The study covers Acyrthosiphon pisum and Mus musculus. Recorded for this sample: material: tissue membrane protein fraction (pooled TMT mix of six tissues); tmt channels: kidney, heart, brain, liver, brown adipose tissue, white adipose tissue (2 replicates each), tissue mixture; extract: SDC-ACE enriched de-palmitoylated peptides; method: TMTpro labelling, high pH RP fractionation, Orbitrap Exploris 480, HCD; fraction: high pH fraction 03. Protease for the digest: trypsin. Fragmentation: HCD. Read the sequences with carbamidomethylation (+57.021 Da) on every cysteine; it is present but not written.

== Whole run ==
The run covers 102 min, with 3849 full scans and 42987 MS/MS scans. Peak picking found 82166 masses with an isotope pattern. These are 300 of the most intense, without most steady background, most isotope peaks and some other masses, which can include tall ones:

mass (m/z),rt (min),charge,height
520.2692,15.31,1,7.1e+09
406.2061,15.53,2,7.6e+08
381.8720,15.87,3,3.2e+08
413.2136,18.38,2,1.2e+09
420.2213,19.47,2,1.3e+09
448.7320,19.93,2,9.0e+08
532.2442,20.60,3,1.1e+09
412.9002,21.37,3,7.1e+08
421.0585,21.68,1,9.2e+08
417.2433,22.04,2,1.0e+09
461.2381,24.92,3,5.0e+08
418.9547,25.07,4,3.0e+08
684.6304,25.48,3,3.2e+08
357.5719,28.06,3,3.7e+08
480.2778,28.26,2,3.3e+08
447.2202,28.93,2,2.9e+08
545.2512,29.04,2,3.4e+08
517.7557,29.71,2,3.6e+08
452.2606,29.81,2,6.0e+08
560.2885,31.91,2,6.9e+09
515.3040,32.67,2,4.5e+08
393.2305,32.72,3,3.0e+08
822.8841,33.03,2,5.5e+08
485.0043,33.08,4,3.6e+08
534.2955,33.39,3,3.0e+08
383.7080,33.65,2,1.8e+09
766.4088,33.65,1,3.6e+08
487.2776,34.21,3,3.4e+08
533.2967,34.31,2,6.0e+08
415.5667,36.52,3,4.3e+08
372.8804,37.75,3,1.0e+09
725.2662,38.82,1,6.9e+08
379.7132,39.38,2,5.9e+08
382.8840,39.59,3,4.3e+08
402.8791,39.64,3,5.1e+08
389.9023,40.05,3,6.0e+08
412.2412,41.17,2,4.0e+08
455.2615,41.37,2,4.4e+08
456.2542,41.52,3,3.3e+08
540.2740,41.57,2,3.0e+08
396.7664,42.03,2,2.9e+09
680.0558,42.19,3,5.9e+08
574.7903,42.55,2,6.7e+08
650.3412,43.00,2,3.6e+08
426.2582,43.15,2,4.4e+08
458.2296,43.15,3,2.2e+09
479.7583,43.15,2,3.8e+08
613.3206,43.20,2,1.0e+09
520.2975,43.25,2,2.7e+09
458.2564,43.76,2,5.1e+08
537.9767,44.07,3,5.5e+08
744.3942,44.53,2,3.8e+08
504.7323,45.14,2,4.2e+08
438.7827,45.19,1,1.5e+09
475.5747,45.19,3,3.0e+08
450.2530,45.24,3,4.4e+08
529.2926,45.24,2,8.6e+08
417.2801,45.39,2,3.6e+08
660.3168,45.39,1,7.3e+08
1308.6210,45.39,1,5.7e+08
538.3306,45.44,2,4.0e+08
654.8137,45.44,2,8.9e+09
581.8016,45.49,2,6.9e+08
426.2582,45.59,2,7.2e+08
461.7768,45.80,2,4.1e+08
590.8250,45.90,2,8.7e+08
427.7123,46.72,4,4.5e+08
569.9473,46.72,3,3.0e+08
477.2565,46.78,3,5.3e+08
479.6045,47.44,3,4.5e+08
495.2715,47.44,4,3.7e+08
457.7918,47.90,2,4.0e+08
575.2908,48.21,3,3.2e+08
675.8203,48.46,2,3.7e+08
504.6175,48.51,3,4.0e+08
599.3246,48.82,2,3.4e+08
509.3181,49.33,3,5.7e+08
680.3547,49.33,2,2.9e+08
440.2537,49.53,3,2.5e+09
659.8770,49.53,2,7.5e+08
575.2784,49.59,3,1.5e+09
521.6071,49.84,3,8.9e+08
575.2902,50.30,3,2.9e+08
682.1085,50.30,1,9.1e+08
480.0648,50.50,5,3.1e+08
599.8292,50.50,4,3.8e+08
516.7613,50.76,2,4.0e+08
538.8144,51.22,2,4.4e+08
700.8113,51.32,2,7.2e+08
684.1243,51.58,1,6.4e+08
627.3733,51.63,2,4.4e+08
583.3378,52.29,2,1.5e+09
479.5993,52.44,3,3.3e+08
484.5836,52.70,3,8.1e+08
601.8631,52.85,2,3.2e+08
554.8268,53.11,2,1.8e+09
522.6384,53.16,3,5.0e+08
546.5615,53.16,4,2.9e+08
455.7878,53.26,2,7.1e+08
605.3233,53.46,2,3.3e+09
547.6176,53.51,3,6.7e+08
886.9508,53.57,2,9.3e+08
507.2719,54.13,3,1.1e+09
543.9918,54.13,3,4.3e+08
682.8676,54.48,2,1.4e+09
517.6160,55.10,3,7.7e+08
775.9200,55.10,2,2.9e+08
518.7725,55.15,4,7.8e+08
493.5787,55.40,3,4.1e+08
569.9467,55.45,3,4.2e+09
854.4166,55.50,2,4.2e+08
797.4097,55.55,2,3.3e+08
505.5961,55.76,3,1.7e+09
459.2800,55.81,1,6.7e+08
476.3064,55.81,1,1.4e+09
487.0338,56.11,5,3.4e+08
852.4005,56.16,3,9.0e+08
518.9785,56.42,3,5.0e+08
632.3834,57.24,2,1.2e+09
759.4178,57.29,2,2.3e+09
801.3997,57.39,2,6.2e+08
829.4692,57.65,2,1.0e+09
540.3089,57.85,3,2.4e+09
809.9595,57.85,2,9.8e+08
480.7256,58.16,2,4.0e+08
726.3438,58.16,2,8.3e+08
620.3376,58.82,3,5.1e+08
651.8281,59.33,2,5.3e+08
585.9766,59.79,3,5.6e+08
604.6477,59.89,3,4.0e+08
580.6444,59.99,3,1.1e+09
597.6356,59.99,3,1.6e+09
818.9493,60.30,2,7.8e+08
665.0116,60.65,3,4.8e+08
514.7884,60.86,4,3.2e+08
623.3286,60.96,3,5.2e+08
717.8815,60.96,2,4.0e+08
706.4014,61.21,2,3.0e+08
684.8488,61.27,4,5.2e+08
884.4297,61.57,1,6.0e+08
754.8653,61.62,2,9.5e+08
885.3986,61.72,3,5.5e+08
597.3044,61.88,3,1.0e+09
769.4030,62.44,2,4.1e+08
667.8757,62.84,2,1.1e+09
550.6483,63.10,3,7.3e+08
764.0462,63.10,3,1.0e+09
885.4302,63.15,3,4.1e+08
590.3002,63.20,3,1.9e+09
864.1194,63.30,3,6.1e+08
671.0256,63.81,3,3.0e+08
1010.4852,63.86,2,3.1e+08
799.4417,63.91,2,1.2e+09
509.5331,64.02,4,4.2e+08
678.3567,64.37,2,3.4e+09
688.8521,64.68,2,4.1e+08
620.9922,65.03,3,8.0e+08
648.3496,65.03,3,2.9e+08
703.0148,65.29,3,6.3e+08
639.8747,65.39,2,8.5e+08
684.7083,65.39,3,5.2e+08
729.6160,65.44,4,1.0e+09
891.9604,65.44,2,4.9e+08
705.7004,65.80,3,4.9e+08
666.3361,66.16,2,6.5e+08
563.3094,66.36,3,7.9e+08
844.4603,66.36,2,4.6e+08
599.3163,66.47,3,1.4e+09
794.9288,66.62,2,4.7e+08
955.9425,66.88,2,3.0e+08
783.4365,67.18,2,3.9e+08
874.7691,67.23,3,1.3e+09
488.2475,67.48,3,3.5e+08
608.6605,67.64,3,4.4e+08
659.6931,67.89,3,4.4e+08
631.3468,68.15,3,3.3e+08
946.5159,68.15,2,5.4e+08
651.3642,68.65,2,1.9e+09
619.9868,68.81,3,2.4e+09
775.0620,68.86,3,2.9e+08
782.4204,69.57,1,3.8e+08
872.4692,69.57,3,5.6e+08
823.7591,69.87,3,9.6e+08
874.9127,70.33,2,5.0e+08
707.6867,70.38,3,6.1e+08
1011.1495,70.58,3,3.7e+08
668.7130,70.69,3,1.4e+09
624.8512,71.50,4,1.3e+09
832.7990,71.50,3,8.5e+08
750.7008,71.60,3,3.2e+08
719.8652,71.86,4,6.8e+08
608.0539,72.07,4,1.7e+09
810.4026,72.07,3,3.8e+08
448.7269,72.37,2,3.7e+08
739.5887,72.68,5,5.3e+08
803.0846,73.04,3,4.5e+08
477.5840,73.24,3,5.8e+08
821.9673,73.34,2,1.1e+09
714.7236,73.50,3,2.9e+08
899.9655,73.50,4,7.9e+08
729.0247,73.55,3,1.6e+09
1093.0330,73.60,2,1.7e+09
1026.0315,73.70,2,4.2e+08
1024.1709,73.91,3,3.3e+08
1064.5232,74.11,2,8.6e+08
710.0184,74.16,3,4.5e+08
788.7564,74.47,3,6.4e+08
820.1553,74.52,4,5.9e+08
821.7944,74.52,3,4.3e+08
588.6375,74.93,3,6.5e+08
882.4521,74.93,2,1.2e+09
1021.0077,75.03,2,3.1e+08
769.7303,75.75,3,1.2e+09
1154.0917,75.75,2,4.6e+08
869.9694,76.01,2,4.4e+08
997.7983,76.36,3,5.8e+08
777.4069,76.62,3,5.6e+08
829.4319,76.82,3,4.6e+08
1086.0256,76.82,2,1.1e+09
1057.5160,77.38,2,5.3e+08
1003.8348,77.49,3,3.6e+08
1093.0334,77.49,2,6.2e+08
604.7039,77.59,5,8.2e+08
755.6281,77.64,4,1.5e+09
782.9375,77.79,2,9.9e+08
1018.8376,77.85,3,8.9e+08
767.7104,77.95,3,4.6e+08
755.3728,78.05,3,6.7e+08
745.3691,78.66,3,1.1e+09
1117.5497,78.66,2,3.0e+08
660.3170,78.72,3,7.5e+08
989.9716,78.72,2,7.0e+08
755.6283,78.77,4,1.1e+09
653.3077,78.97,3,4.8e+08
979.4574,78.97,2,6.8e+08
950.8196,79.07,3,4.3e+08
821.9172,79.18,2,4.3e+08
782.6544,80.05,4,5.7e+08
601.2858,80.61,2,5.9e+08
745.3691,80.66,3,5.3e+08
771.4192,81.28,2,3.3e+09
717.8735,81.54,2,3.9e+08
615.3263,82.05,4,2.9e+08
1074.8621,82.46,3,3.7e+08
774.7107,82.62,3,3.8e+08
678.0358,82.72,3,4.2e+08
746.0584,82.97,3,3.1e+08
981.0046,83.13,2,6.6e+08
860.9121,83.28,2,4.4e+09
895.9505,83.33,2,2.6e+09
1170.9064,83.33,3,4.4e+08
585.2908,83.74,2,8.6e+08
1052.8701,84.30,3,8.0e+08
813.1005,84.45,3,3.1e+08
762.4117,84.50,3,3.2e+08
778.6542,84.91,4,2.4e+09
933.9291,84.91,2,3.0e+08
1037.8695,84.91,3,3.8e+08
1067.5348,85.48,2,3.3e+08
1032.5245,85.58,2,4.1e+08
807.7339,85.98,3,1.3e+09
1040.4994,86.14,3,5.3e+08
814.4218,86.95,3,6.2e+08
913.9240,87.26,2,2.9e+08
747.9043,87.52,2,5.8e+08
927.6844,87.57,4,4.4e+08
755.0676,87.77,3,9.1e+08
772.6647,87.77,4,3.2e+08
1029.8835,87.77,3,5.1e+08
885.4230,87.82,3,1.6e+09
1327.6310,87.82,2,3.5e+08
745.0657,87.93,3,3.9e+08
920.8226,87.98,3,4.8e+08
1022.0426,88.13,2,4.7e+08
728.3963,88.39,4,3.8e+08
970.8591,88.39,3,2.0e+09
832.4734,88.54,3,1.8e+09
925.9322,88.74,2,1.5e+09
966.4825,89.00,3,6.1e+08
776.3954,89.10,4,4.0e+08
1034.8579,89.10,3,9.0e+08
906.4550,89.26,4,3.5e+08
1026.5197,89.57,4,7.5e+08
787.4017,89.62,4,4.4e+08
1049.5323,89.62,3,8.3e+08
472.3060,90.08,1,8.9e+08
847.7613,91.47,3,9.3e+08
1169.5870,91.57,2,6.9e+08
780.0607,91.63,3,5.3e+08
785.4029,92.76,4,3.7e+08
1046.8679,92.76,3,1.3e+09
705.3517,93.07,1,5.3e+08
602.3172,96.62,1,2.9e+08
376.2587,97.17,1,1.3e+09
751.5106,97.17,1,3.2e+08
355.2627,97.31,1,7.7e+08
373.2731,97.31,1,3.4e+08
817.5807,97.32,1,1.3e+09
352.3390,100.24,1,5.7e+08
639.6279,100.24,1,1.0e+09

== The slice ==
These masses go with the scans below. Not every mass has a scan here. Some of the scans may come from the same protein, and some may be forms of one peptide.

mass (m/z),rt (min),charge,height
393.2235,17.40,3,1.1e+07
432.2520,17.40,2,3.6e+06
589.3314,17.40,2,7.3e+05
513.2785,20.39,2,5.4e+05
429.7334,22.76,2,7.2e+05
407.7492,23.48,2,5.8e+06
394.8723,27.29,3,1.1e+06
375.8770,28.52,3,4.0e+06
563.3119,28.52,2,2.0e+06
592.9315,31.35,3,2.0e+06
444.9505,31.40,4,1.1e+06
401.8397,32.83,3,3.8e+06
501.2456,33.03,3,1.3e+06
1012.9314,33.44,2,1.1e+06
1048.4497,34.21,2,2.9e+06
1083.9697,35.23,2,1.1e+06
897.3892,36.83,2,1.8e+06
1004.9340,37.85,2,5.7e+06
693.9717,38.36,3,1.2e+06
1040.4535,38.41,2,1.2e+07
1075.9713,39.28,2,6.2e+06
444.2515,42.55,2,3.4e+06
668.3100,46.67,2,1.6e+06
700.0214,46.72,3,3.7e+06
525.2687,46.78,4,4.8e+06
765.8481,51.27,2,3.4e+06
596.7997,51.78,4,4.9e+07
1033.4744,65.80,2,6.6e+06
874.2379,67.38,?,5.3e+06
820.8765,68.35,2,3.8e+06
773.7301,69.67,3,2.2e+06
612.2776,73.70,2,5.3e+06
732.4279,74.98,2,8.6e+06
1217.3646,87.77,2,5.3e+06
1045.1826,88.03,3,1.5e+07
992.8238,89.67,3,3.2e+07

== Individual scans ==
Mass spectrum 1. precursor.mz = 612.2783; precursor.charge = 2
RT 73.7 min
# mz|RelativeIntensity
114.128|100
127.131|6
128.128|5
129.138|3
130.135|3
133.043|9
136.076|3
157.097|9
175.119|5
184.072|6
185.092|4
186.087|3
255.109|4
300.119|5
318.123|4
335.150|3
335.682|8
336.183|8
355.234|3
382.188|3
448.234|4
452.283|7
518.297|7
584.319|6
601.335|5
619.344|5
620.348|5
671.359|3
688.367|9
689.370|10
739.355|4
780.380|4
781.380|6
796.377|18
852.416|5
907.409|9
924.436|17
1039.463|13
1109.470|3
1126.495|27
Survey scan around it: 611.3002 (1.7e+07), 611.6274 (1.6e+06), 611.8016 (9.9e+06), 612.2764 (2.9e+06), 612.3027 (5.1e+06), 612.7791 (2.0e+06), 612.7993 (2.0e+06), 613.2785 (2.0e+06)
Identified fragments: 133.043 (imm C(cam)), 136.076 (imm Y), 157.097 (a2), 175.119 (y1), 185.092 (b2), 300.119 (b3), 318.123 (y2-NH3), 335.150 (y2), 448.234 (y3), 739.355 (y5), 796.377 (y6), 907.409 (y7-NH3), 924.436 (y7), 1039.463 (y8), 1109.470 (y9-NH3), 1126.495 (y9)
First choice: PSDQGQYLCR - almost certain
Protein: Basement membrane-specific heparan sulfate proteoglycan core protein (Hspg2, E9PZ16)

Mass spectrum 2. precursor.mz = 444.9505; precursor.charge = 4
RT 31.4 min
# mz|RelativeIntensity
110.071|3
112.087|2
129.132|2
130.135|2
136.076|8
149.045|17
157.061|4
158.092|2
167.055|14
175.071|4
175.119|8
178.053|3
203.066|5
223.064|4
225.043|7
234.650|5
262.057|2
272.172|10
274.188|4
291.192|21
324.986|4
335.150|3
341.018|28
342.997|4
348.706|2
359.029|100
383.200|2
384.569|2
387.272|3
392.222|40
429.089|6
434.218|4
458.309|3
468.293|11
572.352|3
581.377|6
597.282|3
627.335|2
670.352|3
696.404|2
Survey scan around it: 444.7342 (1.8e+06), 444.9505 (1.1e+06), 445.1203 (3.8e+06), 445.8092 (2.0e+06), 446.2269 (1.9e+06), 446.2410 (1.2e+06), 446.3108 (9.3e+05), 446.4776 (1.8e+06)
Identified fragments: 110.071 (imm H), 112.087 (imm R-NH3), 136.076 (imm Y), 158.092 (y1-NH3), 175.119 (y1), 335.150 (y2), 434.218 (y3), 597.282 (y4)
First choice: LHHM[Oxidation]SVADSGEYVCR - highly likely
Protein: Basement membrane-specific heparan sulfate proteoglycan core protein (Hspg2, E9PZ16)

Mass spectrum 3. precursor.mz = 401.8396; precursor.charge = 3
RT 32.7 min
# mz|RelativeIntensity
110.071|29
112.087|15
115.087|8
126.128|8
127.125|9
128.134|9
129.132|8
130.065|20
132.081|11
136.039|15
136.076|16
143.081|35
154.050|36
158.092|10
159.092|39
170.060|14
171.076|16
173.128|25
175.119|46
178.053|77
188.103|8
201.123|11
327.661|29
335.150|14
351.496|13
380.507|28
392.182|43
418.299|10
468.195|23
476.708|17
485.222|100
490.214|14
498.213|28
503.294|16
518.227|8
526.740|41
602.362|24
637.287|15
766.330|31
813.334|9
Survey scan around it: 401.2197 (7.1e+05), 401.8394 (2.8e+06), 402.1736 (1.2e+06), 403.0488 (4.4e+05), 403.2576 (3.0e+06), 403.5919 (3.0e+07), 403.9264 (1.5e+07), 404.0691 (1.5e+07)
Identified fragments: 112.087 (imm R-NH3), 136.076 (imm Y), 158.092 (y1-NH3), 159.092 (imm W), 171.076 (b2-CH4SO), 175.119 (y1), 327.661 (y4^2), 335.150 (y2), 380.507 (parent-CH4SO^3), 392.182 (y5^2), 476.708 (y6-NH3^2), 485.222 (y6^2), 498.213 (y3), 637.287 (y4-NH3), 766.330 (y5-NH3)
First choice: SM[Oxidation]WERYCR - almost certain
Protein: ADP-ribosylation factor-like protein 8A (Arl8a, Q8VEH3) (or a close relative)

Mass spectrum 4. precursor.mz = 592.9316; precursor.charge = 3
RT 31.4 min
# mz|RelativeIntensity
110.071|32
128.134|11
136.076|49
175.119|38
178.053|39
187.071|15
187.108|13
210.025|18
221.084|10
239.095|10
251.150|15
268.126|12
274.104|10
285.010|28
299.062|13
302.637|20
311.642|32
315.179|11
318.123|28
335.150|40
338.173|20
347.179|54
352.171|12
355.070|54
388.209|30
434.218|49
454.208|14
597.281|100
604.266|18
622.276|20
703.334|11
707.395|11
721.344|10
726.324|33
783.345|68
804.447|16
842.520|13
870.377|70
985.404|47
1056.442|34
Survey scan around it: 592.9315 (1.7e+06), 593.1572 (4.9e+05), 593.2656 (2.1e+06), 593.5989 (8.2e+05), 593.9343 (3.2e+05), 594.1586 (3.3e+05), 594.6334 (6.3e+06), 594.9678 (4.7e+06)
Same neutral mass as scan 2, at another charge and at about the same time. Recurring here: that scan's y1, y2, y3 and y4.
Identified fragments: 110.071 (imm H), 136.076 (imm Y), 175.119 (y1), 187.071 (int(AD)), 187.108 (int(SV)), 251.150 (b2), 268.126 (b4^2), 274.104 (int(ADS)), 302.637 (b5-H2O^2), 311.642 (b5^2), 318.123 (y2-NH3), 335.150 (y2), 352.171 (b6-H2O^2), 388.209 (b3), 434.218 (y3), 454.208 (b8^2), 597.281 (y4), 604.266 (b5-H2O), 622.276 (b5), 703.334 (b6-H2O), 721.344 (b6), 726.324 (y5), 783.345 (y6), 870.377 (y7), 985.404 (y8), 1056.442 (y9)
First choice: LHHM[Oxidation]SVADSGEYVCR - almost certain
Protein: Basement membrane-specific heparan sulfate proteoglycan core protein (Hspg2, E9PZ16)

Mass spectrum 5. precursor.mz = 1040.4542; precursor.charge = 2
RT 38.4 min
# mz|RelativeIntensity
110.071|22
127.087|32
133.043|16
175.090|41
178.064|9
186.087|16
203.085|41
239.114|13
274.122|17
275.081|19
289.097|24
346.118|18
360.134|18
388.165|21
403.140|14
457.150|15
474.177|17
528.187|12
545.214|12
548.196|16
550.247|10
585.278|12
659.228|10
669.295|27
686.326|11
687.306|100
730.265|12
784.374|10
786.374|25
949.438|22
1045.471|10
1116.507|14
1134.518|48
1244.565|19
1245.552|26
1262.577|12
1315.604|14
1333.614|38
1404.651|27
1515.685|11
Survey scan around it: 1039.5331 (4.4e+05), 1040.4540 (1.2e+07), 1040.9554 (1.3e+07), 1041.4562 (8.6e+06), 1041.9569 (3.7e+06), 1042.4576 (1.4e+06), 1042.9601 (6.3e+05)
Identified fragments: 110.071 (imm H), 133.043 (imm C(cam)), 175.090 (a2), 186.087 (int(AN)), 203.085 (b2), 239.114 (int(HT)), 274.122 (b3), 275.081 (int(NC)), 289.097 (int(CQ)), 346.118 (int(ANC)), 360.134 (int(CQA)), 388.165 (b4), 403.140 (int(NCQ)), 474.177 (int(ANCQ)), 548.196 (b5), 550.247 (y7), 659.228 (b6-NH3), 669.295 (y8-H2O), 687.306 (y8), 730.265 (b7-NH3), 786.374 (y9), 949.438 (y10), 1116.507 (y12-H2O), 1134.518 (y12), 1244.565 (y13-H2O), 1245.552 (y13-NH3), 1262.577 (y13), 1315.604 (y14-H2O), 1333.614 (y14), 1404.651 (y15), 1515.685 (y16-NH3)
First choice: AMANCQAAQGQYVHTGSSGAA - almost certain
Protein: Fructose-bisphosphate aldolase B (Aldob, Q91Y97)

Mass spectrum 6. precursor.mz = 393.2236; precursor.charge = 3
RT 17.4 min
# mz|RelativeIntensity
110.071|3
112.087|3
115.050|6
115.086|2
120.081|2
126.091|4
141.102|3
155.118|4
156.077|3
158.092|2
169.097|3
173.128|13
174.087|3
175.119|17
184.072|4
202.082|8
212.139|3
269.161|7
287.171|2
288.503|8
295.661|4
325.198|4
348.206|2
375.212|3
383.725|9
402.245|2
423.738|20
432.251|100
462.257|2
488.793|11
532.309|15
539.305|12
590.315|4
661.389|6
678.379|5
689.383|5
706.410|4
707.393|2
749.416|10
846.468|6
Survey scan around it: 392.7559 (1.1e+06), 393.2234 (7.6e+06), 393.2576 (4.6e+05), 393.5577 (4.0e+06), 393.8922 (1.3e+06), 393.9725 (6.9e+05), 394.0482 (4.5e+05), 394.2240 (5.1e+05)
Identified fragments: 110.071 (imm H), 112.087 (imm R-NH3), 115.050 (b2), 141.102 (int(PA-CO)), 158.092 (y1-NH3), 169.097 (int(PA)), 174.087 (a3), 175.119 (y1), 184.072 (b3-H2O), 202.082 (b3), 325.198 (int(PAR)), 348.206 (y5^2), 375.212 (y6-NH3^2), 383.725 (y6^2), 402.245 (y3), 423.738 (y7-NH3^2), 432.251 (y7^2), 462.257 (int(PARH)), 488.793 (y8^2), 532.309 (y9^2), 539.305 (y4), 590.315 (int(PARHQ)), 678.379 (y5-NH3), 689.383 (int(PARHQV)), 749.416 (y6-NH3), 846.468 (y7-NH3)
First choice: GGSLPARHQVR - almost certain
Protein: Basement membrane-specific heparan sulfate proteoglycan core protein (Hspg2, E9PZ16)

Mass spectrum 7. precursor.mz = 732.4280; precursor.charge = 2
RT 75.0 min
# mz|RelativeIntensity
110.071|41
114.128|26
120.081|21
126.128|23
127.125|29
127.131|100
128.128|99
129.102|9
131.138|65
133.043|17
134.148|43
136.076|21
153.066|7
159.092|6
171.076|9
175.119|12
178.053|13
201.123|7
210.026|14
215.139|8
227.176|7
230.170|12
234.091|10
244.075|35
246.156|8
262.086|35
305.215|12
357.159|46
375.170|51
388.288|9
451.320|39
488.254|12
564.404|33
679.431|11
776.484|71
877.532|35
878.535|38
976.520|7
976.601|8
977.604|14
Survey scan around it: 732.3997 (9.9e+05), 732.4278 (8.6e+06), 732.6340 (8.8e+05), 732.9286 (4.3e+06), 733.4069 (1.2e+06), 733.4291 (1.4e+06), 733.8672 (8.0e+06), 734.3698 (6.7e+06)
Identified fragments: nothing assigned
First choice: none found

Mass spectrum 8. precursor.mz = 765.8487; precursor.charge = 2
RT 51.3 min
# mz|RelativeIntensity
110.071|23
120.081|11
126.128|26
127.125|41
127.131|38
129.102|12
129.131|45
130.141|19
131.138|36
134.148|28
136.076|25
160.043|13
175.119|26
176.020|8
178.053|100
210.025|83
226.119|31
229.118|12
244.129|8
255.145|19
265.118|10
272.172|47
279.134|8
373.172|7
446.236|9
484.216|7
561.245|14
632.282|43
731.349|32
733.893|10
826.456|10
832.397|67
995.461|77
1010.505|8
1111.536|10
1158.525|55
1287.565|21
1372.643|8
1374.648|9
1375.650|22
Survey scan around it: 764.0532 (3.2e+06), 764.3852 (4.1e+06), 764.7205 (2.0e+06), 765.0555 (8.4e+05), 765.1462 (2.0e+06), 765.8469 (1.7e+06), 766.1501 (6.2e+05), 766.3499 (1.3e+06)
Identified fragments: 136.076 (imm Y), 175.119 (y1), 226.119 (b3-H2O), 229.118 (int(VE)), 244.129 (b3), 255.145 (y2-NH3), 265.118 (int(YT)), 272.172 (y2), 373.172 (b4), 561.245 (y4), 632.282 (y5), 731.349 (y6), 832.397 (y7), 995.461 (y8), 1158.525 (y9), 1287.565 (y10)
First choice: GSVEYYTVACEPR - almost certain
Protein: Ear6 protein (Ear6, Q923L7)

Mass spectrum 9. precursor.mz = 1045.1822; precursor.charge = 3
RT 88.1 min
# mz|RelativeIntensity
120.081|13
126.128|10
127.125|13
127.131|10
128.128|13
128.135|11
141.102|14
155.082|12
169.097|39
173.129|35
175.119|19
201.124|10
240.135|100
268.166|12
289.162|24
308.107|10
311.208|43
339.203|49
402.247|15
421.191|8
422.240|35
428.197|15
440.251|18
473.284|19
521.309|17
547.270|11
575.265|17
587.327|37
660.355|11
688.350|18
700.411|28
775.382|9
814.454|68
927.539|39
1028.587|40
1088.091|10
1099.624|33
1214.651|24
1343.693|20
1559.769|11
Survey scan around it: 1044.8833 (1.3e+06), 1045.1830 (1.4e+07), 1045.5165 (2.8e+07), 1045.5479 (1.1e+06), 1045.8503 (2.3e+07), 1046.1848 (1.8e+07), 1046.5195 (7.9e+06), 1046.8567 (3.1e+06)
Identified fragments: 120.081 (imm F), 141.102 (int(PA-CO)), 155.082 (int(PG)), 169.097 (int(PA)), 173.129 (a2), 175.119 (y1), 201.124 (b2), 240.135 (int(PAA)), 268.166 (int(VPA)), 289.162 (y2), 308.107 (int(CF)), 339.203 (int(VPAA)), 402.247 (y3), 421.191 (int(ICF)), 422.240 (b5-H2O), 428.197 (int(PGIC)), 440.251 (b5), 473.284 (y4), 521.309 (b6-H2O), 575.265 (int(PGICF)), 587.327 (y5), 688.350 (int(PGICFL)), 700.411 (y6), 814.454 (y7), 927.539 (y8), 1028.587 (y9), 1099.624 (y10), 1214.651 (y11), 1343.693 (y12), 1559.769 (y14)
First choice: TVPAAVPGICFLSGGM[Oxidation]SEEDATLNLNAINR - almost certain
Protein: Fructose-bisphosphate aldolase B (Aldob, Q91Y97)

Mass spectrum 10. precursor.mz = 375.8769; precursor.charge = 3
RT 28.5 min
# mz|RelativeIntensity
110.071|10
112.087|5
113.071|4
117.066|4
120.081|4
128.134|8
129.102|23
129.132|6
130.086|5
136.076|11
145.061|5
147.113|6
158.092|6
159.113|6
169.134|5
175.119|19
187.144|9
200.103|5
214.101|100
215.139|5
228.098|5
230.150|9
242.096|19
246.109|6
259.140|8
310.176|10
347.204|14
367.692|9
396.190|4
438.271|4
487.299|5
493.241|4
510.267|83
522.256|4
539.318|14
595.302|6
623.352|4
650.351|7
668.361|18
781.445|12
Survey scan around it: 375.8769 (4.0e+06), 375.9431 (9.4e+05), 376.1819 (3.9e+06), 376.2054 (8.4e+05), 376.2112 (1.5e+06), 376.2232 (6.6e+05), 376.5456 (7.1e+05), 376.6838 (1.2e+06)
Identified fragments: 129.102 (y1-H2O), 130.086 (y1-NH3), 136.076 (imm Y), 147.113 (y1), 159.113 (a2), 310.176 (y2), 438.271 (y3), 539.318 (y4), 650.351 (y5-H2O), 668.361 (y5), 781.445 (y6)
First choice: VSGTLETKYK - almost certain
Protein: Non-selective voltage-gated ion channel VDAC2 (Vdac2, Q60930)

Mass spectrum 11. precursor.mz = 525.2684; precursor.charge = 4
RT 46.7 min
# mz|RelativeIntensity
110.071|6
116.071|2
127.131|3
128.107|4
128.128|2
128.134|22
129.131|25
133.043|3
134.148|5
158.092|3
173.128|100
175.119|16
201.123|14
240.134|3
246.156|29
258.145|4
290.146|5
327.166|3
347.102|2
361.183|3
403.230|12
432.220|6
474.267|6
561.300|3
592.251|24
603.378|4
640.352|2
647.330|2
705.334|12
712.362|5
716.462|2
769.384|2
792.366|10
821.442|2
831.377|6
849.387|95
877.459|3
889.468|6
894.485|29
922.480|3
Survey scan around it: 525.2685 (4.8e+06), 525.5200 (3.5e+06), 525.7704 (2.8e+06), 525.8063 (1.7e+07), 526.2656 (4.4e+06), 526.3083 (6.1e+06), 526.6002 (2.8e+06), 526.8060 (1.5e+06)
Identified fragments: 110.071 (imm H), 158.092 (y1-NH3), 175.119 (y1), 290.146 (y2), 403.230 (y3), 474.267 (y4), 561.300 (y5), 712.362 (b12^2), 769.384 (b13^2), 889.468 (y15-NH3^2)
First choice: STDHKELRVLEDNSALDR - highly likely
Protein: Dipeptidyl peptidase 4 (Dpp4, P28843)

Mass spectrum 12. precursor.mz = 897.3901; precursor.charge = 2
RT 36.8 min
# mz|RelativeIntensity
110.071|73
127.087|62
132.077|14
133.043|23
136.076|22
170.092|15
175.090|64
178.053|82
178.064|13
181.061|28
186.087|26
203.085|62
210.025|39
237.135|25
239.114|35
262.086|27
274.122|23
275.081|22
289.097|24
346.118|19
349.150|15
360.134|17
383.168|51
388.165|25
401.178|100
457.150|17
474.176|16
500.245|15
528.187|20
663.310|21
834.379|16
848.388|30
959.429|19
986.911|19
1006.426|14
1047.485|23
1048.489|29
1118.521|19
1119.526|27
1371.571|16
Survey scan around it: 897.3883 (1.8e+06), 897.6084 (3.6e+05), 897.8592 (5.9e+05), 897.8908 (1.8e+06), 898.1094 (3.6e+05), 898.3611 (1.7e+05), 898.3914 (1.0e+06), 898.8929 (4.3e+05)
Against scan 5, this peptide measures about 286.13 Da lighter. Recurring here: scan 5's b2, b3 and b4. Moved by the same mass: that scan's y8 to 401.178 (y4 here), y9 to 500.245 (y5 here), y10 to 663.310 (y6 here), y12 to 848.388 (y8 here), y14 to 1047.485 (y10 here).
Identified fragments: 110.071 (imm H), 133.043 (imm C(cam)), 136.076 (imm Y), 175.090 (a2), 186.087 (int(AN)), 203.085 (b2), 237.135 (int(VH)), 239.114 (int(HT)), 274.122 (b3), 275.081 (int(NC)), 289.097 (int(CQ)), 346.118 (int(ANC)), 349.150 (int(GQY)), 360.134 (int(CQA)), 383.168 (y4-H2O), 388.165 (b4), 401.178 (y4), 474.176 (int(ANCQ)), 500.245 (y5), 663.310 (y6), 848.388 (y8), 959.429 (y9-NH3), 1047.485 (y10), 1048.489 (y10 isotope), 1118.521 (y11)
First choice: AMANCQAAQGQYVHTGS - almost certain
Protein: Fructose-bisphosphate aldolase B (Aldob, Q91Y97)

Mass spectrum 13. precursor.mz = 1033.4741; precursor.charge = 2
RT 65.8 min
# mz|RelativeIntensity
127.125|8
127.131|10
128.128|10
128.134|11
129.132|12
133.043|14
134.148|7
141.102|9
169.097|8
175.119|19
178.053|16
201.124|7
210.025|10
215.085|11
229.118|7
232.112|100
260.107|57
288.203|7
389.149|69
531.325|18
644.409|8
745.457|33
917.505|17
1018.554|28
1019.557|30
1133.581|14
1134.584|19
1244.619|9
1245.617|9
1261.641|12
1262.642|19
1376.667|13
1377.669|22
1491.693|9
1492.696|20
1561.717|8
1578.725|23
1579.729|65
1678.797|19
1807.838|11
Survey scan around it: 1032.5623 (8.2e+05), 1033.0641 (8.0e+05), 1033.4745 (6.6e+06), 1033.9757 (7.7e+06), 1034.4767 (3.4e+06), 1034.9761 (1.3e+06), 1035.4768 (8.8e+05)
Identified fragments: 133.043 (a1), 175.119 (y1), 201.124 (int(VE-CO)), 229.118 (int(VE)), 232.112 (a2), 260.107 (b2), 288.203 (y2), 389.149 (b3), 531.325 (y5), 644.409 (y6), 745.457 (y7), 917.505 (y9), 1018.554 (y10), 1019.557 (y10 isotope), 1133.581 (y11), 1134.584 (y11 isotope), 1244.619 (y12-NH3), 1245.617 (y12-NH3 isotope), 1261.641 (y12), 1376.667 (y13), 1491.693 (y14), 1578.725 (y15)
First choice: CVEVSDDQDTGDTLGSVLR - almost certain
Protein: Ubiquitin-protein ligase E3B (Ube3b, Q9ES34)

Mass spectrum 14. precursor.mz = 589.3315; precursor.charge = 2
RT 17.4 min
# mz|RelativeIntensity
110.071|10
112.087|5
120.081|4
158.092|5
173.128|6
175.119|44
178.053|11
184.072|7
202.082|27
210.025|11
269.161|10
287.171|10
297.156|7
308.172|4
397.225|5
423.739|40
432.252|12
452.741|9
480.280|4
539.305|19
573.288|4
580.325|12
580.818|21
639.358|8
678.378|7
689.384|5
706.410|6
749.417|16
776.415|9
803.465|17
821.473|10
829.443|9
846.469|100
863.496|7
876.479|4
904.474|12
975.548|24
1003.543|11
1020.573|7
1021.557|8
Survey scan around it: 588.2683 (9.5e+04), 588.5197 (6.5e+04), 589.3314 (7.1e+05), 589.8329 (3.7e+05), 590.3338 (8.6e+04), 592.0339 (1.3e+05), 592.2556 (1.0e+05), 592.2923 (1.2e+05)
The same neutral mass as scan 6, at another charge and at about the same time. Shared peaks include scan 6's b3, y1, y4 and y7^2.
Identified fragments: 110.071 (imm H), 112.087 (imm R-NH3), 158.092 (y1-NH3), 175.119 (y1), 184.072 (b3-H2O), 202.082 (b3), 297.156 (b4-H2O), 423.739 (y7-NH3^2), 432.252 (y7^2), 452.741 (b9^2), 480.280 (y8-NH3^2), 539.305 (y4), 580.325 (parent-H2O^2), 580.818 (parent-NH3^2), 639.358 (b7), 678.378 (y5-NH3), 689.384 (int(PARHQV)), 749.417 (y6-NH3), 776.415 (b8), 846.469 (y7-NH3), 863.496 (y7), 876.479 (a9), 904.474 (b9), 975.548 (a10), 1003.543 (b10)
First choice: GGSLPARHQVR - almost certain
Protein: Basement membrane-specific heparan sulfate proteoglycan core protein (Hspg2, E9PZ16)

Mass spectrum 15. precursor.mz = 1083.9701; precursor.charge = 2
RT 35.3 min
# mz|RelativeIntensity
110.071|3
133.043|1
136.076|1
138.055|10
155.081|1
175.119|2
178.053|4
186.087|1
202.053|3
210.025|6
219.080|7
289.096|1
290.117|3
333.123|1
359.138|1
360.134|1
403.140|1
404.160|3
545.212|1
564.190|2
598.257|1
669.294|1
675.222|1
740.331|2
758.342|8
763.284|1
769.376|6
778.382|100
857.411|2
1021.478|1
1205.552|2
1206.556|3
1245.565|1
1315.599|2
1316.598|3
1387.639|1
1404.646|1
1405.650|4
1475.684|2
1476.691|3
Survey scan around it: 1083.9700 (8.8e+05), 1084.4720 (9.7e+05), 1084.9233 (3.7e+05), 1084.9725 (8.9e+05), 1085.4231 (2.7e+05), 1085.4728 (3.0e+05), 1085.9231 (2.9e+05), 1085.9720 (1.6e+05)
Identified fragments: 110.071 (imm H), 133.043 (imm C(cam)), 136.076 (imm Y), 155.081 (b2-CH4SO), 219.080 (b2), 290.117 (b3), 333.123 (int(M[Oxidation]AN)), 360.134 (int(CQA)), 403.140 (int(NCQ)), 404.160 (b4), 564.190 (b5), 675.222 (b6-NH3), 740.331 (y9-H2O), 758.342 (y9), 763.284 (b7), 857.411 (y10), 1205.552 (y13), 1315.599 (y14-H2O), 1316.598 (y14-H2O isotope), 1404.646 (y15), 1475.684 (y16)
First choice: AM[Oxidation]ANCQAAQGQYVHTGSSGAAA - highly likely
Protein: Fructose-bisphosphate aldolase B (Aldob, Q91Y97)

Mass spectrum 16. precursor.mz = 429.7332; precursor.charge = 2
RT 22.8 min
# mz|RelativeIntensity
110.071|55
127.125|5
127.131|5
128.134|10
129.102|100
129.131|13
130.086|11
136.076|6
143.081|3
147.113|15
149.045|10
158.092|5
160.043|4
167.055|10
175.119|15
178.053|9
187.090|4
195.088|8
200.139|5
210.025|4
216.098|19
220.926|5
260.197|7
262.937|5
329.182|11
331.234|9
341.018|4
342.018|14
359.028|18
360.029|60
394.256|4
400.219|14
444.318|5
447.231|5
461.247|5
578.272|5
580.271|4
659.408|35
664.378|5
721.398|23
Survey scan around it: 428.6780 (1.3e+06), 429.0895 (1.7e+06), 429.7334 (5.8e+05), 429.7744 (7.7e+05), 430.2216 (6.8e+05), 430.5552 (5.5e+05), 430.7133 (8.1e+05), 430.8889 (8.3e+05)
Identified fragments: 110.071 (imm H), 158.092 (y1-NH3), 175.119 (y1), 195.088 (b2), 664.378 (y5), 721.398 (y6)
First choice: HGQFTLR - about even; else HGAALYAR - less likely

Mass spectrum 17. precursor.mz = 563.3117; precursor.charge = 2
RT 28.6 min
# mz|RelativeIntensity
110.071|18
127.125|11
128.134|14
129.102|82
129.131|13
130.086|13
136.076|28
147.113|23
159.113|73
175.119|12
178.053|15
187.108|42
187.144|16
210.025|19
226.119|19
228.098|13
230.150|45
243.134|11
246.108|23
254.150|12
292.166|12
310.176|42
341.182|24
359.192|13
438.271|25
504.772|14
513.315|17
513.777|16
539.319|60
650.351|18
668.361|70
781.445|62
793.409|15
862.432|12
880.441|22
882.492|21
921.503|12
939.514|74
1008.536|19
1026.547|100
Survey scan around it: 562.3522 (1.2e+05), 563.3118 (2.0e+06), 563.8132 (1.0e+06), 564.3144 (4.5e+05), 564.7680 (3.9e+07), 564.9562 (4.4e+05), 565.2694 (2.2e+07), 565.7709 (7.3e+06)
Same neutral mass as scan 10, in a different charge state and at about the same time. The peaks in common include that scan's y1, y2, y3, y4, y5 and y6.
Identified fragments: 129.102 (y1-H2O), 130.086 (y1-NH3), 136.076 (imm Y), 147.113 (y1), 159.113 (a2), 187.108 (b2), 226.119 (b3-H2O), 228.098 (int(SGT-H2O)), 230.150 (int(TK)), 243.134 (int(LE)), 246.108 (int(SGT)), 292.166 (y2-H2O), 310.176 (y2), 341.182 (int(ETK-H2O)), 359.192 (int(ETK)), 438.271 (y3), 504.772 (y9-H2O^2), 513.777 (y9^2), 539.319 (y4), 650.351 (y5-H2O), 668.361 (y5), 781.445 (y6), 882.492 (y7), 921.503 (y8-H2O), 939.514 (y8), 1008.536 (y9-H2O), 1026.547 (y9)
First choice: VSGTLETKYK - almost certain
Protein: Non-selective voltage-gated ion channel VDAC2 (Vdac2, Q60930)

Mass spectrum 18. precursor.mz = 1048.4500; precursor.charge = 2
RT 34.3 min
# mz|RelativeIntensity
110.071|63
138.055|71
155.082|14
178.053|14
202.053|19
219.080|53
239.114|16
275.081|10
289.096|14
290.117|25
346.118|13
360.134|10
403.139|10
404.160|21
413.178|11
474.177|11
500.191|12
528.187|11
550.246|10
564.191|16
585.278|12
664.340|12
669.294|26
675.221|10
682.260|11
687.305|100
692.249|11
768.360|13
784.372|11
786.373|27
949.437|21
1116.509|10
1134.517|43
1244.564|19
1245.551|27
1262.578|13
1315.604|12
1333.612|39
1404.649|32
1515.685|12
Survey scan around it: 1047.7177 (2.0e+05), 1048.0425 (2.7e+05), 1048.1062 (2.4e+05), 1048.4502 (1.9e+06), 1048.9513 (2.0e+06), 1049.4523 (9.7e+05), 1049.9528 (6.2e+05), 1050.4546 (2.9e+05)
Compared with scan 5, this peptide measures about 15.99 Da heavier. Recurring here: scan 5's y7, y8, y9, y10, y12, y13, y14 and y15. Moved by the same mass: that scan's b2 to 219.080, b3 to 290.117, b4 to 404.160, b5 to 564.191.
Identified fragments: 110.071 (imm H), 155.082 (b2-CH4SO), 219.080 (b2), 239.114 (int(HT)), 275.081 (int(NC)), 289.096 (int(CQ)), 290.117 (b3), 346.118 (int(ANC)), 360.134 (int(CQA)), 403.139 (int(NCQ)), 404.160 (b4), 474.177 (int(ANCQ)), 500.191 (b5-CH4SO), 550.246 (y7), 564.191 (b5), 669.294 (y8-H2O), 675.221 (b6-NH3), 687.305 (y8), 692.249 (b6), 768.360 (y9-H2O), 786.373 (y9), 949.437 (y10), 1116.509 (y12-H2O), 1134.517 (y12), 1244.564 (y13-H2O), 1245.551 (y13-NH3), 1262.578 (y13), 1315.604 (y14-H2O), 1333.612 (y14), 1404.649 (y15), 1515.685 (y16-NH3)
First choice: AM[Oxidation]ANCQAAQGQYVHTGSSGAA - almost certain
Protein: Fructose-bisphosphate aldolase B (Aldob, Q91Y97)

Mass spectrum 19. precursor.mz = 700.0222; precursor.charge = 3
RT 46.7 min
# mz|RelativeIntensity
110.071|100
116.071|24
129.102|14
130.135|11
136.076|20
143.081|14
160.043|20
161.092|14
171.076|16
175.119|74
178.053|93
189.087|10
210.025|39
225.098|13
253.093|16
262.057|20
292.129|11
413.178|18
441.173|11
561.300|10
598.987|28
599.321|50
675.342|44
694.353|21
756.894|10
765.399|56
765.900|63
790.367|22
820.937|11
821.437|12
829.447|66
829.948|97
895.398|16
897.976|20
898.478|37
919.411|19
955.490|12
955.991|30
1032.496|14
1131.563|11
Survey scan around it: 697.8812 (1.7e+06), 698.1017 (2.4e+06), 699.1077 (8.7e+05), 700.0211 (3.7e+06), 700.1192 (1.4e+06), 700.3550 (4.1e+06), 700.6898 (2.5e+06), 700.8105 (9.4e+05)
Identified fragments: 110.071 (imm H), 161.092 (a2), 171.076 (b2-H2O), 175.119 (y1), 189.087 (b2), 225.098 (int(DH-CO)), 253.093 (int(DH)), 413.178 (a4), 441.173 (b4), 561.300 (y5), 598.987 (y15^3), 599.321 (y15^3 isotope), 675.342 (y6), 694.353 (parent-NH3^3), 765.399 (y13^2), 765.900 (y13^2 isotope), 790.367 (y7), 820.937 (y14-NH3^2), 821.437 (y14-NH3^2 isotope), 829.447 (y14^2), 829.948 (y14^2 isotope), 897.976 (y15^2), 898.478 (y15^2 isotope), 919.411 (y8), 955.490 (y16^2), 1032.496 (y9), 1131.563 (y10)
First choice: STDHKELRVLEDNSALDR - almost certain
Protein: Dipeptidyl peptidase 4 (Dpp4, P28843)

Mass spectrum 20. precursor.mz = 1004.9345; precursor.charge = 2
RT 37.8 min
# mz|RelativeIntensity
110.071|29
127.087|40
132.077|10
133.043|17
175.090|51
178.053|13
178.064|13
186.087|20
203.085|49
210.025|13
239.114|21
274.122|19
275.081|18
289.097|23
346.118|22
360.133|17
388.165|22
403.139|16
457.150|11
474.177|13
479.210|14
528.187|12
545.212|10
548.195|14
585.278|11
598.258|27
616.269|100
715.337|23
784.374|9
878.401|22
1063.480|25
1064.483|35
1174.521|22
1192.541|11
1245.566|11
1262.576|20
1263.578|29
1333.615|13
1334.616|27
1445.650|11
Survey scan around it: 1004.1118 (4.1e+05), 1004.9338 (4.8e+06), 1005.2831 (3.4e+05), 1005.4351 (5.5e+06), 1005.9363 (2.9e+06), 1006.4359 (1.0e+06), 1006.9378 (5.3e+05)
Against scan 5, the neutral mass is about 71.04 Da lighter. Shared peaks include that scan's b2, b3, b4 and b5. Moved by the same mass: scan 5's y7 to 479.210 (y6 here), y8 to 616.269 (y7 here), y9 to 715.337 (y8 here), y10 to 878.401 (y9 here), y12 to 1063.480 (y11 here).
Identified fragments: 110.071 (imm H), 133.043 (imm C(cam)), 175.090 (a2), 186.087 (int(AN)), 203.085 (b2), 239.114 (int(HT)), 274.122 (b3), 275.081 (int(NC)), 289.097 (int(CQ)), 346.118 (int(ANC)), 360.133 (int(CQA)), 388.165 (b4), 403.139 (int(NCQ)), 474.177 (int(ANCQ)), 479.210 (y6), 548.195 (b5), 598.258 (y7-H2O), 616.269 (y7), 715.337 (y8), 878.401 (y9), 1063.480 (y11), 1174.521 (y12-NH3), 1262.576 (y13), 1263.578 (y13 isotope), 1333.615 (y14)
First choice: AMANCQAAQGQYVHTGSSGA - almost certain
Protein: Fructose-bisphosphate aldolase B (Aldob, Q91Y97)

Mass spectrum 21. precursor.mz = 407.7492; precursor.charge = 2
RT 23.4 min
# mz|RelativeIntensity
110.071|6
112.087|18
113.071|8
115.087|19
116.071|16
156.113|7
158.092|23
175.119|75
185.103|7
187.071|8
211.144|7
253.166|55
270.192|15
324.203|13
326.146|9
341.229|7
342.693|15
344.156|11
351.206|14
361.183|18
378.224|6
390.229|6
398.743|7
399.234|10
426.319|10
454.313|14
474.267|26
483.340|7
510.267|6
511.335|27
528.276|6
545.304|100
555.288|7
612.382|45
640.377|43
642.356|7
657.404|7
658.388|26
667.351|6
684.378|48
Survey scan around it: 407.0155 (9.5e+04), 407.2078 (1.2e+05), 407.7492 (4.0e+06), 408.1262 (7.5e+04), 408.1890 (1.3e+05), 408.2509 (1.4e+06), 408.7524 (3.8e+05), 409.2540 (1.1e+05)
Identified fragments: 112.087 (imm R-NH3), 158.092 (y1-NH3), 175.119 (y1), 187.071 (int(GE)), 253.166 (b2-NH3), 270.192 (b2), 324.203 (b3-NH3), 341.229 (b3), 342.693 (y6-NH3^2), 344.156 (y3-NH3), 351.206 (y6^2), 361.183 (y3), 398.743 (parent-H2O^2), 399.234 (parent-NH3^2), 426.319 (a4), 454.313 (b4), 474.267 (y4), 483.340 (a5), 511.335 (b5), 528.276 (y5-NH3), 545.304 (y5), 612.382 (a6), 640.377 (b6), 684.378 (y6-NH3)
First choice: LRALGER - highly likely
Protein: Transmembrane protein 120A (Tmem120a, Q8C1E7) (or a close relative)

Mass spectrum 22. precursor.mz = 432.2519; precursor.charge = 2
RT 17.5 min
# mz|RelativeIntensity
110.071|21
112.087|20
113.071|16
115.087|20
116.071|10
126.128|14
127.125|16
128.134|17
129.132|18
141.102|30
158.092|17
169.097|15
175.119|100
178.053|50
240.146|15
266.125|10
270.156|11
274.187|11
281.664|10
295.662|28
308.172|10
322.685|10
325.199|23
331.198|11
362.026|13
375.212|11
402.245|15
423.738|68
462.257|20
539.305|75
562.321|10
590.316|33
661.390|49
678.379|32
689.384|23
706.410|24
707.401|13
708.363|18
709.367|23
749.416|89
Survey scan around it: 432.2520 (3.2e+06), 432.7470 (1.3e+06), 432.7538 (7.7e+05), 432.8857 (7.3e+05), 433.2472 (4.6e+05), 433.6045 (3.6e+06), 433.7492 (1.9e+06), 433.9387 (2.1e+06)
Against scan 14, the neutral mass is about 314.16 Da lighter. The two peak together, so the shorter may have broken off the longer in the ion source. The peaks in common include that scan's y1 and y4. Moved by the same mass, divided by the ion's charge: that scan's b7 to 325.199 (b3 here), b8 to 462.257 (b4 here), b9 to 590.316 (b5 here), b9^2 to 295.662 (b5^2 here), b10 to 689.384 (b6 here).
Identified fragments: 110.071 (imm H), 112.087 (imm R-NH3), 141.102 (a2), 158.092 (y1-NH3), 169.097 (b2), 175.119 (y1), 266.125 (int(HQ)), 270.156 (y4^2), 274.187 (y2), 295.662 (b5^2), 308.172 (b3-NH3), 325.199 (b3), 375.212 (y6-NH3^2), 402.245 (y3), 423.738 (parent-NH3^2), 462.257 (b4), 539.305 (y4), 562.321 (a5), 590.316 (b5), 661.390 (a6), 678.379 (y5-NH3), 689.384 (b6), 749.416 (y6-NH3)
First choice: PARHQVR - highly likely
Protein: Basement membrane-specific heparan sulfate proteoglycan core protein (Hspg2, E9PZ16)

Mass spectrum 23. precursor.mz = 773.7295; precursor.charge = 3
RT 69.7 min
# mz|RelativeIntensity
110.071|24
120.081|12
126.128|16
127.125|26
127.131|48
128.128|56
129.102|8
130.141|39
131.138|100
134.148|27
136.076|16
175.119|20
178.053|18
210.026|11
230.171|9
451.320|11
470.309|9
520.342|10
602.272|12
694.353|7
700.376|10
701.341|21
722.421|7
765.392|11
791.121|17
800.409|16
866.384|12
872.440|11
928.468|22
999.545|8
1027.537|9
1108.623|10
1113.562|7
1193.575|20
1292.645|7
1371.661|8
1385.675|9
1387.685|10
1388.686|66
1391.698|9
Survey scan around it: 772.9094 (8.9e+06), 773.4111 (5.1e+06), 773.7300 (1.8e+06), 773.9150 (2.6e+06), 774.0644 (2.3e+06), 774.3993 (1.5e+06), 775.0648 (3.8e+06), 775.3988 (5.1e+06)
Identified fragments: 136.076 (imm Y), 175.119 (y1), 470.309 (y4), 602.272 (b5), 701.341 (b6), 800.409 (b7), 872.440 (y7), 928.468 (b8), 999.545 (a9), 1027.537 (b9), 1193.575 (y10), 1292.645 (y11)
First choice: CRLGDVVQVVGTYNQCPVVR - highly likely
Protein: GH3 domain-containing protein (Ghdc, Q99J23)

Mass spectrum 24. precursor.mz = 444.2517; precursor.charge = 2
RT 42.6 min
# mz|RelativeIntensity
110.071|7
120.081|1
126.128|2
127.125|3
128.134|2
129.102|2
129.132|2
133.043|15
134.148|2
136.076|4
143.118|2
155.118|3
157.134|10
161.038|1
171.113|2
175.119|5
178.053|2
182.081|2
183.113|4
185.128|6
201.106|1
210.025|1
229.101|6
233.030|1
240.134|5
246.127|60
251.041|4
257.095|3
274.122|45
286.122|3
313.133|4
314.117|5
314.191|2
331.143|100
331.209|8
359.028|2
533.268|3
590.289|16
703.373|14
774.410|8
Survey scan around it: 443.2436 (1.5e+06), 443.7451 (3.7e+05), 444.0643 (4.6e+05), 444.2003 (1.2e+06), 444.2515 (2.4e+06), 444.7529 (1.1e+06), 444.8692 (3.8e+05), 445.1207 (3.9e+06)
Identified fragments: 157.134 (a2), 175.119 (y1), 185.128 (b2), 331.209 (y3), 533.268 (y5), 590.289 (y6), 703.373 (y7), 774.410 (y8)
First choice: LALGSDGVR - almost certain
Protein: Unconventional myosin-Ic (Myo1c, Q9WTI7)

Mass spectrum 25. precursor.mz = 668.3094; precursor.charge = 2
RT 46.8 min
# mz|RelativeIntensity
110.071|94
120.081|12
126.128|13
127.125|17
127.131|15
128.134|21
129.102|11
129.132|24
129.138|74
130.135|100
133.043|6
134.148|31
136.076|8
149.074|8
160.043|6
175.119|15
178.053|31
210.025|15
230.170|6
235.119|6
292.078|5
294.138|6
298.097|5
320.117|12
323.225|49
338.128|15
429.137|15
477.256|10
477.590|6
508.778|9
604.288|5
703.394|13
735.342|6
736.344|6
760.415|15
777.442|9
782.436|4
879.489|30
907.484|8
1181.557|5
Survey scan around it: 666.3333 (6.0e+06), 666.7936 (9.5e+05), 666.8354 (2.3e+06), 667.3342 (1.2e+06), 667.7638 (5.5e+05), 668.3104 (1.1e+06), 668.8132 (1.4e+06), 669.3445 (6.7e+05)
Identified fragments: nothing assigned
First choice: no reliable match

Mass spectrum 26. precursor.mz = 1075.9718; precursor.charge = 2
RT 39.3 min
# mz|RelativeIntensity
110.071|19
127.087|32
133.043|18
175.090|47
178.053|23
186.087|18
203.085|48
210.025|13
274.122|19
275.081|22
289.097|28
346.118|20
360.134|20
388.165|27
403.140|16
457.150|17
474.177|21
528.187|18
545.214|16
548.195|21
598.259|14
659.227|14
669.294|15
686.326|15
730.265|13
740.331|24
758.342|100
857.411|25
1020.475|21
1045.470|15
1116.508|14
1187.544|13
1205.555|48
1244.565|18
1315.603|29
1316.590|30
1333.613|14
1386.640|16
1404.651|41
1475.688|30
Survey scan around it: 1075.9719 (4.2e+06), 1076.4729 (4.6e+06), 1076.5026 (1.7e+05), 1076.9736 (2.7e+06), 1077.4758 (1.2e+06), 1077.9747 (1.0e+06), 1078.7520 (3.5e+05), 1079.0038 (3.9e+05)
Against scan 15, this peptide measures about 16.00 Da lighter. The peaks in common include scan 15's y9, y10, y13, y15 and y16. Moved by the same mass: scan 15's b2 to 203.085, b3 to 274.122, b4 to 388.165, b5 to 548.195.
Identified fragments: 110.071 (imm H), 133.043 (imm C(cam)), 175.090 (a2), 186.087 (int(AN)), 203.085 (b2), 274.122 (b3), 275.081 (int(NC)), 289.097 (int(CQ)), 346.118 (int(ANC)), 360.134 (int(CQA)), 388.165 (b4), 403.140 (int(NCQ)), 474.177 (int(ANCQ)), 548.195 (b5), 659.227 (b6-NH3), 730.265 (b7-NH3), 740.331 (y9-H2O), 758.342 (y9), 857.411 (y10), 1020.475 (y11), 1187.544 (y13-H2O), 1205.555 (y13), 1315.603 (y14-H2O), 1316.590 (y14-NH3), 1333.613 (y14), 1386.640 (y15-H2O), 1404.651 (y15), 1475.688 (y16)
First choice: AMANCQAAQGQYVHTGSSGAAA - almost certain
Protein: Fructose-bisphosphate aldolase B (Aldob, Q91Y97)

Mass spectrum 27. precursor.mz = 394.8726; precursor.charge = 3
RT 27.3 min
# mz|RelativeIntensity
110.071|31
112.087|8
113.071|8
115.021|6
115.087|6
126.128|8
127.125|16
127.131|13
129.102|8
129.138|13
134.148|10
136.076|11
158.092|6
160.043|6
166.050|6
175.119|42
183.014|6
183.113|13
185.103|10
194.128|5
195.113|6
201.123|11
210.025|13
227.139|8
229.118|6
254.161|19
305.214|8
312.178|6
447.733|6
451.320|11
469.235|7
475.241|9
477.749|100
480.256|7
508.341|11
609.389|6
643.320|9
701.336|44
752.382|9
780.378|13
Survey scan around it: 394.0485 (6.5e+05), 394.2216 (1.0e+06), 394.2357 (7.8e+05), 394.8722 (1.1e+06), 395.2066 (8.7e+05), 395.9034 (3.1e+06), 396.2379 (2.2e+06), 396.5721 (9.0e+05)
Identified fragments: 110.071 (imm H), 112.087 (imm R-NH3), 136.076 (imm Y), 158.092 (y1-NH3), 175.119 (y1), 201.123 (a2), 229.118 (b2), 254.161 (int(PR)), 312.178 (y2), 469.235 (y7-NH3^2), 475.241 (y3), 477.749 (y7^2), 480.256 (int(PRPE)), 643.320 (int(PRPEY)), 701.336 (y5), 780.378 (int(PRPEYH))
First choice: LDPRPEYHR - almost certain
Protein: Gephyrin (Gphn, Q8BUV3)

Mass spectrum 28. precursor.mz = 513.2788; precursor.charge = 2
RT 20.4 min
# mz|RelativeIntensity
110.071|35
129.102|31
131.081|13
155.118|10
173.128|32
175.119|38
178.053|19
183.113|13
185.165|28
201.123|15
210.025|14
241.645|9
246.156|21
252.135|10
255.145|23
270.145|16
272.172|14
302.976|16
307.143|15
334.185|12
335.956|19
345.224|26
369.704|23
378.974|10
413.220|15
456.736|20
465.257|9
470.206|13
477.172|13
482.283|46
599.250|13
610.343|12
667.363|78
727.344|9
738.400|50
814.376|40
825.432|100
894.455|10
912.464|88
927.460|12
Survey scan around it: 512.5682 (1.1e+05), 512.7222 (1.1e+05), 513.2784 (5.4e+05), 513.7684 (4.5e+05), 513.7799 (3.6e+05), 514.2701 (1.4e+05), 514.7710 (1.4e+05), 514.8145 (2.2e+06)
Identified fragments: 110.071 (imm H), 173.128 (a2), 175.119 (y1), 183.113 (b2-H2O), 201.123 (b2), 246.156 (y2), 270.145 (b3-H2O), 334.185 (y6^2), 345.224 (y3), 369.704 (y7^2), 413.220 (y8^2), 456.736 (y9^2), 465.257 (y4-NH3), 482.283 (y4), 610.343 (y5), 667.363 (y6), 738.400 (y7), 825.432 (y8), 894.455 (y9-H2O), 912.464 (y9)
First choice: LSSAGQHVAR - almost certain
Protein: Basement membrane-specific heparan sulfate proteoglycan core protein (Hspg2, E9PZ16)

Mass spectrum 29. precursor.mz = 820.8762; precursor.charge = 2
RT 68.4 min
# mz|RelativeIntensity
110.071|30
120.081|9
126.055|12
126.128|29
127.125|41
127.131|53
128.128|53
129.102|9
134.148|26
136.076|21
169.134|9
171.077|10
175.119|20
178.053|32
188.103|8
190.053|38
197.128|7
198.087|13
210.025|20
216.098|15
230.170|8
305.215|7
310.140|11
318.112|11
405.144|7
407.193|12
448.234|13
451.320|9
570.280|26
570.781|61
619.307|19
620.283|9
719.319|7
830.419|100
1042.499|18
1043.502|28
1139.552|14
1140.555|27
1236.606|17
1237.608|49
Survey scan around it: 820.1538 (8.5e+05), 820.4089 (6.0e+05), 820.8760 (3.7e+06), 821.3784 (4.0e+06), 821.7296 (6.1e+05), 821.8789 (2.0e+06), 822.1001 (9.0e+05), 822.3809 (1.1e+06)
Identified fragments: 175.119 (y1), 190.053 (b1), 310.140 (int(PPD)), 318.112 (b2), 405.144 (b3), 407.193 (int(PPPD)), 448.234 (y3), 570.280 (y10^2), 620.283 (y5), 830.419 (y7), 1042.499 (y9), 1139.552 (y10), 1236.606 (y11)
First choice: [Acetyl]-M[Oxidation]QSPPPDPLGDCLR - almost certain
Protein: Transmembrane protein 120A (Tmem120a, Q8C1E7)

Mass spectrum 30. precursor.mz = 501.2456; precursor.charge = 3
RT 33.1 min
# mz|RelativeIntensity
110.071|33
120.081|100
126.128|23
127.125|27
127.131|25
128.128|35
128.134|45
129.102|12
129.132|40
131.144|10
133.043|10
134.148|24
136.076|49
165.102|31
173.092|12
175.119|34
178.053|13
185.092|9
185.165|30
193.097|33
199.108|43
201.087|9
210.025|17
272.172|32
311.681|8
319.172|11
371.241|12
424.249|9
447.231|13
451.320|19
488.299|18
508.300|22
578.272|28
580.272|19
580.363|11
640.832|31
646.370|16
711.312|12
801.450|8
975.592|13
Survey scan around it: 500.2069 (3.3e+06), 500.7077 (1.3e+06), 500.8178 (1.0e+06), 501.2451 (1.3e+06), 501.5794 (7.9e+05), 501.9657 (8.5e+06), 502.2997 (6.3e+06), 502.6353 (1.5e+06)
Identified fragments: nothing assigned
First choice: not identified

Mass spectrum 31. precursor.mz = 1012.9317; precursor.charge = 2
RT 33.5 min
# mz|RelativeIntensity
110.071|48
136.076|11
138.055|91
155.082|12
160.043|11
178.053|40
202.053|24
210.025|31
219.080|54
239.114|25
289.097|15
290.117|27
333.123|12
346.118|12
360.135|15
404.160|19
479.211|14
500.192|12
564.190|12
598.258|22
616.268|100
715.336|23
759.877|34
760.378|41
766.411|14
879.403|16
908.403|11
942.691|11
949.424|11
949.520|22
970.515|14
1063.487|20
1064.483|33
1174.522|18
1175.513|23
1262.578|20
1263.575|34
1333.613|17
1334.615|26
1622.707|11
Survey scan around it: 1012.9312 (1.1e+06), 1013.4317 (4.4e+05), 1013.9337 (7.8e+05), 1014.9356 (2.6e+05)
Compared with scan 20, this peptide measures about 15.99 Da heavier. Shared peaks include that scan's y6, y7, y8, y11, y13 and y14. Shifted by that mass: that scan's b2 to 219.080, b3 to 290.117, b4 to 404.160, b5 to 564.190.
Identified fragments: 110.071 (imm H), 136.076 (imm Y), 155.082 (b2-CH4SO), 219.080 (b2), 239.114 (int(HT)), 289.097 (int(CQ)), 290.117 (b3), 333.123 (int(M[Oxidation]AN)), 346.118 (int(ANC)), 360.135 (int(CQA)), 404.160 (b4), 479.211 (y6), 500.192 (b5-CH4SO), 564.190 (b5), 598.258 (y7-H2O), 616.268 (y7), 715.336 (y8), 1063.487 (y11), 1174.522 (y12-NH3), 1262.578 (y13), 1333.613 (y14), 1334.615 (y14 isotope)
First choice: AM[Oxidation]ANCQAAQGQYVHTGSSGA - almost certain
Protein: Fructose-bisphosphate aldolase B (Aldob, Q91Y97)

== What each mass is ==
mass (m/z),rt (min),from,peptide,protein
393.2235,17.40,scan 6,GGSLPARHQVR,Hspg2
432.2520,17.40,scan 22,PARHQVR,Hspg2
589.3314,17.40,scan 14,GGSLPARHQVR,Hspg2
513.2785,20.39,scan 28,LSSAGQHVAR,Hspg2
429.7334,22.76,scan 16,HGQFTLR (only a guess),-
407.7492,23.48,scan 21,LRALGER,Tmem120a (or a close relative)
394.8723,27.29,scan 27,LDPRPEYHR,Gphn
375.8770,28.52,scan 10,VSGTLETKYK,Vdac2
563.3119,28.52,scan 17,VSGTLETKYK,Vdac2
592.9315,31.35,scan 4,LHHM[Oxidation]SVADSGEYVCR,Hspg2
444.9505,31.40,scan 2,LHHM[Oxidation]SVADSGEYVCR,Hspg2
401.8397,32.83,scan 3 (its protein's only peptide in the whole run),SM[Oxidation]WERYCR,Arl8a (or a close relative) (rests on one peptide)
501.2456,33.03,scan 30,unassigned,-
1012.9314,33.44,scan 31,AM[Oxidation]ANCQAAQGQYVHTGSSGA,Aldob
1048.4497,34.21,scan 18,AM[Oxidation]ANCQAAQGQYVHTGSSGAA,Aldob
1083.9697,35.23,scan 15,AM[Oxidation]ANCQAAQGQYVHTGSSGAAA,Aldob
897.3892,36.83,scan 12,AMANCQAAQGQYVHTGS,Aldob
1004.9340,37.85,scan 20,AMANCQAAQGQYVHTGSSGA,Aldob
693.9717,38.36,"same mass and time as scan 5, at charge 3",AMANCQAAQGQYVHTGSSGAA,Aldob
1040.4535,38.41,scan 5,AMANCQAAQGQYVHTGSSGAA,Aldob
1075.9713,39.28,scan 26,AMANCQAAQGQYVHTGSSGAAA,Aldob
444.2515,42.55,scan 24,LALGSDGVR,Myo1c
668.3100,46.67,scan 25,unassigned,-
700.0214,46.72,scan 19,STDHKELRVLEDNSALDR,Dpp4
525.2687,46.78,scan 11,STDHKELRVLEDNSALDR,Dpp4
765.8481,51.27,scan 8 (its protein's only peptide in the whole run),GSVEYYTVACEPR,Ear6 (rests on one peptide)
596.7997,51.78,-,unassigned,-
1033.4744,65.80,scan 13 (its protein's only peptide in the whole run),CVEVSDDQDTGDTLGSVLR,Ube3b (rests on one peptide)
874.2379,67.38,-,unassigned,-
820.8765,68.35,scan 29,[Acetyl]-M[Oxidation]QSPPPDPLGDCLR,Tmem120a
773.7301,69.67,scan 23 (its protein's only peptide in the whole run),CRLGDVVQVVGTYNQCPVVR,Ghdc (rests on one peptide)
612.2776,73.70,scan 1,PSDQGQYLCR,Hspg2
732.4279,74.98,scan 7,unassigned,-
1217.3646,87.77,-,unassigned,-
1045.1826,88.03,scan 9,TVPAAVPGICFLSGGM[Oxidation]SEEDATLNLNAINR,Aldob
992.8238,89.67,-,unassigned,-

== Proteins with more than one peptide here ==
- Scans 1, 2, 4, 6, 14, 22 and 28: 5 peptides of Basement membrane-specific heparan sulfate proteoglycan core protein (Hspg2, E9PZ16). These scans cover residues 1924-1933, 1935-1944, 2282-2292 and 2681-2695 of its 4383 residues.
- Scans 5, 9, 12, 15, 18, 20, 26 and 31: 5 peptides of Fructose-bisphosphate aldolase B (Aldob, Q91Y97). These scans cover residues 260-289 and 332-353 of its 364 residues.
- Scans 21 and 29: 2 peptides of Transmembrane protein 120A (Tmem120a, Q8C1E7). These scans cover residues 1-14 and 248-254 of its 343 residues. 1 of the peptides could also come from a close relative.